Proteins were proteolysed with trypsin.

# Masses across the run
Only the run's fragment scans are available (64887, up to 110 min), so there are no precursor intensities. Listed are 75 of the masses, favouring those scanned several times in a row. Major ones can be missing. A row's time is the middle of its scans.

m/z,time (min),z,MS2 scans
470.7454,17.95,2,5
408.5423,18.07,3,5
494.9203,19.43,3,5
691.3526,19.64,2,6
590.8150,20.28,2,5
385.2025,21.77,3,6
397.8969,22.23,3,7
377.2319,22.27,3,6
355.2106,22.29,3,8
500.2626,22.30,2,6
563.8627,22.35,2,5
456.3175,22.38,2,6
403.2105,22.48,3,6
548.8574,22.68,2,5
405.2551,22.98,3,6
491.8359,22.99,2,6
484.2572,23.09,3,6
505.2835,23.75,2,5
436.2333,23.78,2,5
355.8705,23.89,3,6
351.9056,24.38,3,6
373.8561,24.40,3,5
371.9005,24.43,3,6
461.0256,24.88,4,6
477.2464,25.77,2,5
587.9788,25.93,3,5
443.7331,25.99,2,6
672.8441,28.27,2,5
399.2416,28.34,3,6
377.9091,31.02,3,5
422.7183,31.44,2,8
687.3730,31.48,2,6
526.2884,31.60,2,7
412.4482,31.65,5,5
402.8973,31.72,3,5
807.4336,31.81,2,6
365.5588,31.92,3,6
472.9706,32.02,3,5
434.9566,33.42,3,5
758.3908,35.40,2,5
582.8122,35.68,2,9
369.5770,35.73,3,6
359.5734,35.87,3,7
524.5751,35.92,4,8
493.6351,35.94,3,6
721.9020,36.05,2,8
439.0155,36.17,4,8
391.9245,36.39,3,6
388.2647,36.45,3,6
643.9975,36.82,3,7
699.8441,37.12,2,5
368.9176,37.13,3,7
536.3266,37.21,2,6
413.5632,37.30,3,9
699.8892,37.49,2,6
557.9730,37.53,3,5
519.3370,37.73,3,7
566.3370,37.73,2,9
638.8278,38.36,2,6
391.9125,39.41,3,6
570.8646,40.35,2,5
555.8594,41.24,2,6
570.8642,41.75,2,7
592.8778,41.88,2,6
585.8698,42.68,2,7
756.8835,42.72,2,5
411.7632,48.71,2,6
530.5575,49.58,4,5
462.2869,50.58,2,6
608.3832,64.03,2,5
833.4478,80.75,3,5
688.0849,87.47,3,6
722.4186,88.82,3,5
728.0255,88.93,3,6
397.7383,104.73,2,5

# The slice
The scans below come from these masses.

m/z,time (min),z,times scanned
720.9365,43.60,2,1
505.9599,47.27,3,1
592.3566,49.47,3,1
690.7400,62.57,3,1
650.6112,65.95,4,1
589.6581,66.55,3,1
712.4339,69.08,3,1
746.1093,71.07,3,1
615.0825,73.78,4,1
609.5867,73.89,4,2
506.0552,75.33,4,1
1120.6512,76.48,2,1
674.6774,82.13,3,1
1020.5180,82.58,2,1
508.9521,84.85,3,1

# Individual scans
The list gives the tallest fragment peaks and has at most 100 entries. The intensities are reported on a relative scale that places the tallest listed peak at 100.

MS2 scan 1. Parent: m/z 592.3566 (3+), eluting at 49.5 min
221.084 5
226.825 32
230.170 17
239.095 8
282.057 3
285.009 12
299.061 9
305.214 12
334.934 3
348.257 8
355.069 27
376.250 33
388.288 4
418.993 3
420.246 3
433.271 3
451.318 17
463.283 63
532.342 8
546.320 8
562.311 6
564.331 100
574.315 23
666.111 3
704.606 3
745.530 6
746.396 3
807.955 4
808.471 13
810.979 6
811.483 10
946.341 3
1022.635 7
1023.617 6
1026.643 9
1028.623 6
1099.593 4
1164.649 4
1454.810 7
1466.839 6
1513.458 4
Top hit: unassigned

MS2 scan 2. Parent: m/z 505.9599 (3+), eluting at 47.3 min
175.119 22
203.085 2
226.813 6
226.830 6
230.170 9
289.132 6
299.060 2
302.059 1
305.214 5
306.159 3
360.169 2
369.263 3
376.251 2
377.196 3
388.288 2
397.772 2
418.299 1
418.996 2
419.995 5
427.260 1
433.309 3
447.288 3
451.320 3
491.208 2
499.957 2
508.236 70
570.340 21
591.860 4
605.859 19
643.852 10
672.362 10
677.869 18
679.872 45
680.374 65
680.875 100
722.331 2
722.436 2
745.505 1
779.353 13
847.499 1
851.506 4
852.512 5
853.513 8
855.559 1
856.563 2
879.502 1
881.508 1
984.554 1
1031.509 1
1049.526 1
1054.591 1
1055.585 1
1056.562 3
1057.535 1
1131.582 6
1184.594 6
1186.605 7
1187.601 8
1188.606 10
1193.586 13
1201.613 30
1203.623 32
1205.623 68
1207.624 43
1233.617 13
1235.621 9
Top hit: [TMTpro]-K[TMTpro]GVDMAMR
ID confidence: very strong
Not ruled out: none
Annotation: 508.236 [y4] | 175.119 [y1] | 570.340 [b5++] | 605.859 [b6++] | 779.353 [y7] | 289.132 [y2-NH3] | 305.214 [intact tag] | 369.263 [b1++] | 306.159 [y2] | 377.196 [y3] | 360.169 [y3-NH3] | 397.772 [b2++] | 722.331 [y6] | 499.957 [p-H2O+++] | 491.208 [y4-NH3]

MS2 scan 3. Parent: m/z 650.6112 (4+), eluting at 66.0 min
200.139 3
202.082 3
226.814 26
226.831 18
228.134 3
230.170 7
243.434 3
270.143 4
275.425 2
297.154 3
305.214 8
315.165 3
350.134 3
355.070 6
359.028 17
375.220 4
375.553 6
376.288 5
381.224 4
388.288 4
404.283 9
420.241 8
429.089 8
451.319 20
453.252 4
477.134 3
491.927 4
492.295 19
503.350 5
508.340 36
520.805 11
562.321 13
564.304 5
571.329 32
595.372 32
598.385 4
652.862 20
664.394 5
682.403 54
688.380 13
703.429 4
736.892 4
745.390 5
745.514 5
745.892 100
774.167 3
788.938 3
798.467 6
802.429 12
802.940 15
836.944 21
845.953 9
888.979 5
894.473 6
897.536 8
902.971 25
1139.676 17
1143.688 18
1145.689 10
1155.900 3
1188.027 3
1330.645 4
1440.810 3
Top hit: [TMTpro]-DMK[TMTpro]GTYADLSNISSGK[TMTpro]
ID confidence: very strong
Not ruled out: none
Annotation: 745.892 [b8++] | 682.403 [y4] | 508.340 [y2] | 595.372 [y3] | 571.329 [b5++] | 902.971 [b11++] | 836.944 [b10-H2O++] | 451.319 [y1] | 652.862 [b6++] | 492.295 [b3++] | 688.380 [b7++] | 562.321 [b5-H2O++] | 802.429 [b9++] | 520.805 [b4++] | 845.953 [b10++] | 420.241 [b1] | 305.214 [intact tag] | 664.394 [y4-H2O] | 736.892 [b8-H2O++] | 228.134 [int(NI)] | 315.165 [int(LSN)] | 350.134 [int(YAD)] | 200.139 [int(NI-CO)] | 202.082 [int(SN)] | 297.154 [int(LSN-H2O)]

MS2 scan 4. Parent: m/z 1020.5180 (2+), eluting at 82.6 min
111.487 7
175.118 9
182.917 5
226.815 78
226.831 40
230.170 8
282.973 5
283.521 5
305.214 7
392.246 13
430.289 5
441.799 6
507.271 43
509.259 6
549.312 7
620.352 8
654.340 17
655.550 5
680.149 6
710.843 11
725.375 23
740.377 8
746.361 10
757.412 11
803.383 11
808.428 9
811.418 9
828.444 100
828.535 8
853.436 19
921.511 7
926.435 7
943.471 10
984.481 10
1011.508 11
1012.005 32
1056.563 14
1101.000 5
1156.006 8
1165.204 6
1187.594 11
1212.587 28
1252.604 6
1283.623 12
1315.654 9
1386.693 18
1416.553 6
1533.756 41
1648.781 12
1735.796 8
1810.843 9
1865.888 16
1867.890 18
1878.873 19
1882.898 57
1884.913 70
Top hit: [TMTpro]-SDFAQMLDAHANFLR
ID confidence: very strong
Not ruled out: none
Annotation: 828.444 [y7] | 507.271 [b2] | 1533.756 [y13] | 1012.005 [p-NH3++] | 1212.587 [b8] | 725.375 [b4] | 853.436 [b5] | 1386.693 [y12] | 654.340 [b3] | 1056.563 [y9] | 392.246 [b1] | 1283.623 [b9] | 1648.781 [y14] | 757.412 [y6] | 803.383 [b12++] | 710.843 [b10++] | 1011.508 [p-H2O++] | 1187.594 [y10] | 943.471 [y8] | 984.481 [b6] | 746.361 [b11++] | 1315.654 [y11] | 811.418 [y7-NH3] | 175.118 [y1] | 1735.796 [b13-NH3] | 740.377 [y6-NH3] | 620.352 [y5] | 549.312 [y4] | 305.214 [intact tag]

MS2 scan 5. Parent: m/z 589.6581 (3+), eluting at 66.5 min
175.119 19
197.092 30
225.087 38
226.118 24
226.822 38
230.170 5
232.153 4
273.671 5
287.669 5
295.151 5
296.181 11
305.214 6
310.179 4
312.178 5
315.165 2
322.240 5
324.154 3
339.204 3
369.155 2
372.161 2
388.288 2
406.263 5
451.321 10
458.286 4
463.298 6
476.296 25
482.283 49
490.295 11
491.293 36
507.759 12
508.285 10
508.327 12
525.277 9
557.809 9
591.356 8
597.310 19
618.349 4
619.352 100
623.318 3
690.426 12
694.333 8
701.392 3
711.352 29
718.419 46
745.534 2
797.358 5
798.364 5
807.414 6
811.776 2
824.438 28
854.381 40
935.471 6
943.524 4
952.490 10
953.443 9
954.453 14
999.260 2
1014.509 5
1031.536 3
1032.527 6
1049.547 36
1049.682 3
Top hit: [TMTpro]-WQVPQLNN[Deamidated]GIHR
ID confidence: very strong
Not ruled out: none
Annotation: 619.352 [b2] | 482.283 [y4] | 718.419 [b3] | 1049.547 [y9] | 491.293 [b1] | 711.352 [y6] | 824.438 [y7] | 226.118 [int(PQ)] | 597.310 [y5] | 175.119 [y1] | 690.426 [a3] | 952.490 [y8] | 525.277 [y9++] | 591.356 [a2] | 463.298 [a1] | 935.471 [y8-NH3] | 1032.527 [y9-NH3] | 305.214 [intact tag] | 807.414 [y7-NH3] | 312.178 [y2] | 295.151 [y2-NH3] | 943.524 [b5] | 701.392 [b3-NH3] | 339.204 [int(PQL)]

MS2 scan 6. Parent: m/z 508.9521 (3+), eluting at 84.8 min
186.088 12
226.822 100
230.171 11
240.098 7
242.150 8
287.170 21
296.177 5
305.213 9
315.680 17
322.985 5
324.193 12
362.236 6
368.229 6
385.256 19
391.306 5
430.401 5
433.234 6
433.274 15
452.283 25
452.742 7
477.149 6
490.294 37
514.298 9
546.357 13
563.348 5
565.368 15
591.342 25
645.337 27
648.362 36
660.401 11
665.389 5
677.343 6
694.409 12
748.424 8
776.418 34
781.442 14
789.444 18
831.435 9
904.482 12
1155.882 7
Top hit: [TMTpro]-FIESVMEPLR
ID confidence: very strong
Not ruled out: none
Annotation: 645.337 [y5] | 452.283 [b1] | 385.256 [y3] | 565.368 [b2] | 781.442 [b4] | 694.409 [b3] | 831.435 [y7] | 305.213 [intact tag] | 514.298 [y4] | 368.229 [y3-NH3]

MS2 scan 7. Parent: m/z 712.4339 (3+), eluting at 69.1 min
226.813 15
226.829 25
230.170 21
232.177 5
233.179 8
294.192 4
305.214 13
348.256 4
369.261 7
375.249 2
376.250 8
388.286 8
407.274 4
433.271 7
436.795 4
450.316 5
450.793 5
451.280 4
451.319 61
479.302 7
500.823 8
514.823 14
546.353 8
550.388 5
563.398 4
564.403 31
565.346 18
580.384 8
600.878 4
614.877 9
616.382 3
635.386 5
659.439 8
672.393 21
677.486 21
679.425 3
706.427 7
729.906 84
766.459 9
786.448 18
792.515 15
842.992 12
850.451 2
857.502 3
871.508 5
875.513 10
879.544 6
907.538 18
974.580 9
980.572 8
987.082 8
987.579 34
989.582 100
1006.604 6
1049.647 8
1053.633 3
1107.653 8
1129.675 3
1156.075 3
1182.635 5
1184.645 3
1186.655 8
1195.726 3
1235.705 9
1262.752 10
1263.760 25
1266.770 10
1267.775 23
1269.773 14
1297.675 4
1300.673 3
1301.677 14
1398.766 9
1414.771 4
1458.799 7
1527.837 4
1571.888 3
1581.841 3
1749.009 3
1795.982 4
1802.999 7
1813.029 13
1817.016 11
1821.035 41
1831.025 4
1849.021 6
Top hit: [TMTpro]-K[TMTpro]YGATVDDILK[TMTpro]
ID confidence: very strong
Not ruled out: none
Annotation: 989.582 [y6-NH3] | 729.906 [b8++] | 451.319 [y1] | 564.403 [y2] | 672.393 [b7++] | 677.486 [y3] | 907.538 [y5] | 786.448 [b9++] | 565.346 [b5++] | 792.515 [y4] | 514.823 [b4++] | 305.214 [intact tag] | 842.992 [b10++] | 1398.766 [y10] | 1235.705 [y9] | 614.877 [b6++] | 1107.653 [y7] | 1458.799 [b8] | 479.302 [b3++] | 369.261 [b1++] | 706.427 [p-H2O+++] | 1006.604 [y6] | 450.793 [b2++] | 1571.888 [b9] | 1129.675 [b5]
Further peaks fit a co-eluting peptide: [TMTpro]-AGILSEVK[TMTpro] (2+, m/z 712.95): 433.271 [b2] | 546.353 [b3] | 550.388 [y2] | 659.439 [b4] | 679.425 [y3] | 766.459 [y4] | 875.513 [b6] | 879.544 [y5] | 974.580 [b7] | 1049.647 [y7]

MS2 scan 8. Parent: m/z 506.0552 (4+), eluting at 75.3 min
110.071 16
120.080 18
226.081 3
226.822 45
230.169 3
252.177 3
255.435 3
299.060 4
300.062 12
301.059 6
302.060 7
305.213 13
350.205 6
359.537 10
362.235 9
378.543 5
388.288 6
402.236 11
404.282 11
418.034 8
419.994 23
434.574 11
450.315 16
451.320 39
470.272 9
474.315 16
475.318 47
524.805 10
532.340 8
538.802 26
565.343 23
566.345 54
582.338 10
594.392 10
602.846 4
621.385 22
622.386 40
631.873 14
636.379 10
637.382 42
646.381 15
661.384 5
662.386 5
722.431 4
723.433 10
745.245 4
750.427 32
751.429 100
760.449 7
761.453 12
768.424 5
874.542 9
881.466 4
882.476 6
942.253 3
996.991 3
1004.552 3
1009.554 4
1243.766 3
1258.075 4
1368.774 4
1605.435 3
Top hit: [TMTpro]-VQNIVQELRGEK[TMTpro]
ID confidence: very strong
Not ruled out: none
Annotation: 637.382 [y3] | 451.320 [y1] | 646.381 [b3] | 631.873 [y8++] | 305.213 [intact tag] | 404.282 [b1] | 582.338 [y7++] | 532.340 [b2]

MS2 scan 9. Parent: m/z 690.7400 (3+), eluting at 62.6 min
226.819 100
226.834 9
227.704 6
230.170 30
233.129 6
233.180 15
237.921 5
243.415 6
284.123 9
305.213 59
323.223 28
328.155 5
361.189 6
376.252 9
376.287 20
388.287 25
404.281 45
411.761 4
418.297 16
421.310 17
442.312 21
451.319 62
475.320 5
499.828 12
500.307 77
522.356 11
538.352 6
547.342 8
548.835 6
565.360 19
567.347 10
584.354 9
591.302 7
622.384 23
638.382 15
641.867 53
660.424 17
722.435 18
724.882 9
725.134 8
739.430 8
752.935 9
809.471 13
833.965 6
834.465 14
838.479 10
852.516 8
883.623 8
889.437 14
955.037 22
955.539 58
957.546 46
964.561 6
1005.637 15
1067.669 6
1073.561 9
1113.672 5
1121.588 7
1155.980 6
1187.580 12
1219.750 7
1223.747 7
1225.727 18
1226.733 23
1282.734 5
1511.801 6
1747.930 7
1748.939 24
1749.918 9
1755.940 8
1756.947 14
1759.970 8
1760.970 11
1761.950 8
Top hit: [TMTpro]-VYATAFN[Deamidated]DK[TMTpro]K[TMTpro]
ID confidence: very strong
Not ruled out: none
Annotation: 451.319 [y1] | 305.213 [intact tag] | 957.546 [b6] | 404.281 [b1] | 442.312 [y2++] | 376.287 [a1] | 638.382 [b3] | 499.828 [y3++] | 1187.580 [b8] | 567.347 [b2] | 739.430 [b4] | 883.623 [y2] | 833.965 [y9++] | 548.835 [y4-NH3++] | 1113.672 [y4]

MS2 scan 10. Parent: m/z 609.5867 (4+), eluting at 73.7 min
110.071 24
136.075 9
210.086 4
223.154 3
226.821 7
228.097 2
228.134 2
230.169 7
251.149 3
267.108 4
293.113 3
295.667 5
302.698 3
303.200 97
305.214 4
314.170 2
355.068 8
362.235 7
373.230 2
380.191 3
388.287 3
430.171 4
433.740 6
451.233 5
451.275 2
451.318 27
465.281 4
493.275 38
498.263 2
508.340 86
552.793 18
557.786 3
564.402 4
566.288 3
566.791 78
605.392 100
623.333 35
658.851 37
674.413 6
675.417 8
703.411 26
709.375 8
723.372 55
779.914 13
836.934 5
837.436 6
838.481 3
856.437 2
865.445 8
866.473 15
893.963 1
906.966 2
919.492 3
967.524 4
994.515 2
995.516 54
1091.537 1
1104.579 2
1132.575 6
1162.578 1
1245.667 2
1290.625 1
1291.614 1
Top hit: [TMTpro]-GMPLYEHIAELNGTPGK[TMTpro]
ID confidence: very strong
Not ruled out: none
Annotation: 605.392 [y3] | 303.200 [y3++] | 508.340 [y2] | 566.791 [b7++] | 723.372 [b10++] | 995.516 [b6] | 493.275 [b2] | 658.851 [b9++] | 623.333 [b8++] | 451.318 [y1] | 703.411 [b4] | 110.071 [imm(H)] | 866.473 [b5] | 779.914 [b11++] | 136.075 [imm(Y)] | 865.445 [b13++] | 675.417 [a4] | 362.235 [b1] | 837.436 [b12++ M+1] | 1132.575 [b7] | 836.934 [b12++] | 267.108 [int(EH)] | 465.281 [a2] | 305.214 [intact tag] | 430.171 [int(YEH)] | 967.524 [a6] | 251.149 [int(HI)] | 557.786 [b7-H2O++] | 223.154 [int(HI-CO)] | 293.113 [int(YE)] | 838.481 [a5] | 380.191 [int(EHI)] | 373.230 [y5-H2O++] | 856.437 [b13-H2O++] | 314.170 [int(IAE)] | 906.966 [b14-H2O++] | 1245.667 [b8] | 1104.579 [a7] | 228.134 [int(LN)]

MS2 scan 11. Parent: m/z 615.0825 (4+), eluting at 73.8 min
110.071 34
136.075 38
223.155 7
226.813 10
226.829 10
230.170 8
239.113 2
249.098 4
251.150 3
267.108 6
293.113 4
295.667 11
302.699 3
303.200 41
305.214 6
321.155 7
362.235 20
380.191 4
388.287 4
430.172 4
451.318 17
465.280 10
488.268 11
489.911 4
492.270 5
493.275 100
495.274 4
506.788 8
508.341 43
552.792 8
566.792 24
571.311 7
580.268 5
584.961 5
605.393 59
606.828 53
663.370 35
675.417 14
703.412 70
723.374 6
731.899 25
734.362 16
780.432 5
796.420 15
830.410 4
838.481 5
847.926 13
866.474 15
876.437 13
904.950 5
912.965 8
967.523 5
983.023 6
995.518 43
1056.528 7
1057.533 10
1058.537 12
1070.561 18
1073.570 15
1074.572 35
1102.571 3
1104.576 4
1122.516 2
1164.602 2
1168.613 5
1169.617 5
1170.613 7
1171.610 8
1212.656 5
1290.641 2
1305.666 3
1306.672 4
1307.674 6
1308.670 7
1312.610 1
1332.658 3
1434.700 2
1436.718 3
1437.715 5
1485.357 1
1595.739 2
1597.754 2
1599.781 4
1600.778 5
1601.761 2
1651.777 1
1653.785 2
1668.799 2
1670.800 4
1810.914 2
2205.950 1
Relative to scan 10, this peptide measures about 21.98 Da heavier. Recurring here: scan 10's b4, b5, b6, b7++, y1, y2, y3 and y3++. Shifted by that mass, divided by the ion's charge: scan 10's b10++ to 734.362, b12++ to 847.926, b13++ to 876.437.
Top hit: [TMTpro]-GMPLYEHIAELNGTPGK[TMTpro] + a sodium ion in place of a proton (+21.982 Da) (site open)
ID confidence: strong
Not ruled out: none
Annotation: 493.275 [b2] | 703.412 [b4] | 605.393 [y3] | 606.828 [y9++] | 508.341 [y2] | 995.518 [b6] | 303.200 [y3++] | 136.075 [imm(Y)] | 663.370 [y10++] | 110.071 [imm(H)] | 731.899 [y11++] | 566.792 [b7++] | 362.235 [b1] | 451.318 [y1] | 734.362 [b10++] | 796.420 [y12++] | 866.474 [b5] | 675.417 [a4] | 847.926 [b12++] | 876.437 [b13++] | 488.268 [y11+++] | 465.280 [a2] | 223.155 [int(HI-CO)] | 571.311 [y8++] | 983.023 [y15++] | 267.108 [int(EH)] | 305.214 [intact tag] | 1212.656 [y9] | 838.481 [a5] | 967.523 [a6] | 380.191 [int(EHI)] | 430.172 [int(YEH)] | 293.113 [int(YE)] | 249.098 [int(EH-H2O)] | 251.150 [int(HI)] | 239.113 [int(EH-CO)]

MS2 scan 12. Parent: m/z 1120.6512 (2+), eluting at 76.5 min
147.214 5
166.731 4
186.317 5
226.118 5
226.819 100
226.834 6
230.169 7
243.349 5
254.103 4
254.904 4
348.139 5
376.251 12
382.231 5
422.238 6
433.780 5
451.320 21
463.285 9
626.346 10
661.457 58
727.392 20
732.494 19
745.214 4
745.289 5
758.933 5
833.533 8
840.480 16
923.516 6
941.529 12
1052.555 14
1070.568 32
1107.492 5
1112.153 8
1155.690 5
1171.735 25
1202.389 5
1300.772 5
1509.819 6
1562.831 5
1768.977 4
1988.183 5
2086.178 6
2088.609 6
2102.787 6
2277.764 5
Top hit: unidentified

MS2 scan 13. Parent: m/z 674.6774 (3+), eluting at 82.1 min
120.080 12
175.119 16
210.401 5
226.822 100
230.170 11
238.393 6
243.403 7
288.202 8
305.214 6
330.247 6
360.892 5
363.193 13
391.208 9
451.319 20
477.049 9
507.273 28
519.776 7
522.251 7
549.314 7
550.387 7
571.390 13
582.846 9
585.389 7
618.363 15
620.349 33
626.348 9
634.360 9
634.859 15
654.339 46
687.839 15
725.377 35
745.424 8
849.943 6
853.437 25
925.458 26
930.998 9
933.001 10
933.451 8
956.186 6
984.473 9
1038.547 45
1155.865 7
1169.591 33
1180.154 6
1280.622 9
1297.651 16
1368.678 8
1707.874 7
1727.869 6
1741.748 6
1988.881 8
Compared with scan 4, the neutral mass is about 18.01 Da lighter. The peaks in common include scan 4's b2, b3, b4, b5, b6, y1, y4 and y5. Moved by the same mass: scan 4's y8 to 925.458, y9 to 1038.547, y10 to 1169.591, y11 to 1297.651, y12 to 1368.678.
Top hit: [TMTpro]-SDFAQMLD[Dehydrated]AHANFLR
ID confidence: strong
Not ruled out: none
Annotation: 654.339 [b3] | 1038.547 [y9] | 725.377 [b4] | 1169.591 [y10] | 620.349 [y5] | 507.273 [b2] | 925.458 [y8] | 853.437 [b5] | 1297.651 [y11] | 175.119 [y1] | 120.080 [imm(F)] | 626.348 [a3] | 1280.622 [y11-NH3] | 984.473 [b6] | 288.202 [y2] | 1368.678 [y12] | 549.314 [y4] | 519.776 [y9++] | 305.214 [intact tag]

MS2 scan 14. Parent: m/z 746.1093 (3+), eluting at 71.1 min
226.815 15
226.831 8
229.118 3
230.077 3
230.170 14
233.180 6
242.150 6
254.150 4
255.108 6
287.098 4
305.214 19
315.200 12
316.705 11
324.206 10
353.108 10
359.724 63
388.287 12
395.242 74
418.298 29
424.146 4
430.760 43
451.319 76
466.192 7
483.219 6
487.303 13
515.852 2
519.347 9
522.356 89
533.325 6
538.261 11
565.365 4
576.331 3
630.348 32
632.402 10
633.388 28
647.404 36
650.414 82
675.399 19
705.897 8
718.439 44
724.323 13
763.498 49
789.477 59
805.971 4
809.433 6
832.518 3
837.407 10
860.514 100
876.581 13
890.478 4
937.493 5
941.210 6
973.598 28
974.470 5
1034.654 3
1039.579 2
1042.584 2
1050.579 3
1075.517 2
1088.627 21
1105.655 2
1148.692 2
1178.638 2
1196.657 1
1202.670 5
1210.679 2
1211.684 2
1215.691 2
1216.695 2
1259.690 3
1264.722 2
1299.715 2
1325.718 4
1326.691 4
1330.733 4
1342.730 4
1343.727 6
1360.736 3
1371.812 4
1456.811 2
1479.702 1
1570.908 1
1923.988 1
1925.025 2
Top hit: [TMTpro]-ITQAAAIDNGTLIQAK[TMTpro]
ID confidence: very strong
Not ruled out: none
Annotation: 860.514 [b6] | 522.356 [y2] | 650.414 [y3] | 451.319 [y1] | 789.477 [b5] | 763.498 [y4] | 718.439 [b4] | 647.404 [b3] | 418.298 [b1] | 973.598 [b7] | 633.388 [y3-NH3] | 1088.627 [b8] | 305.214 [intact tag] | 876.581 [y5] | 632.402 [y3-H2O] | 519.347 [b2] | 1343.727 [b11-H2O M+1] | 242.150 [int(IQ)] | 1202.670 [b9] | 287.098 [int(DNG)] | 1342.730 [b11-H2O] | 1360.736 [b11] | 229.118 [int(ID)] | 832.518 [a6] | 1259.690 [b10] | 230.077 [int(DN)] | 1034.654 [y7] | 1148.692 [y8]

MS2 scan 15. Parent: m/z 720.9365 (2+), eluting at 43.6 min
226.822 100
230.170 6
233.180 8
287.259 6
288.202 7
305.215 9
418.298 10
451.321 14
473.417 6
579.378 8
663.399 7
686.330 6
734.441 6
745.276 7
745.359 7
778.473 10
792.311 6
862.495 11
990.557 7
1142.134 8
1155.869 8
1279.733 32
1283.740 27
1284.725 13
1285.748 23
Top hit: [TMTpro]-LSSAAQQK[TMTpro]
ID confidence: strong
Not ruled out: none
Annotation: 451.321 [y1] | 862.495 [b6] | 418.298 [b1] | 778.473 [y4] | 305.215 [intact tag] | 579.378 [y2] | 663.399 [b4] | 990.557 [b7] | 734.441 [b5]

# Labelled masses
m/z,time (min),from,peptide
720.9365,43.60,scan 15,[TMTpro]-LSSAAQQK[TMTpro]
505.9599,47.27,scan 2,[TMTpro]-K[TMTpro]GVDMAMR
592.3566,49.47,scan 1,no label
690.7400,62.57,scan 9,[TMTpro]-VYATAFN[Deamidated]DK[TMTpro]K[TMTpro]
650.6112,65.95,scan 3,[TMTpro]-DMK[TMTpro]GTYADLSNISSGK[TMTpro]
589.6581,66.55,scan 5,[TMTpro]-WQVPQLNN[Deamidated]GIHR
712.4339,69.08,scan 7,[TMTpro]-K[TMTpro]YGATVDDILK[TMTpro]
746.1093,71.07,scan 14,[TMTpro]-ITQAAAIDNGTLIQAK[TMTpro]
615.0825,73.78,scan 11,[TMTpro]-GMPLYEHIAELNGTPGK[TMTpro] with a sodium ion in place of a proton (+21.982 Da) (unlocalised)
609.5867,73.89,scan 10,[TMTpro]-GMPLYEHIAELNGTPGK[TMTpro]
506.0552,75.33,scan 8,[TMTpro]-VQNIVQELRGEK[TMTpro]
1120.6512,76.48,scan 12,no label
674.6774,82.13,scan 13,[TMTpro]-SDFAQMLD[Dehydrated]AHANFLR
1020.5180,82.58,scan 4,[TMTpro]-SDFAQMLDAHANFLR
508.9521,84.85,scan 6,[TMTpro]-FIESVMEPLR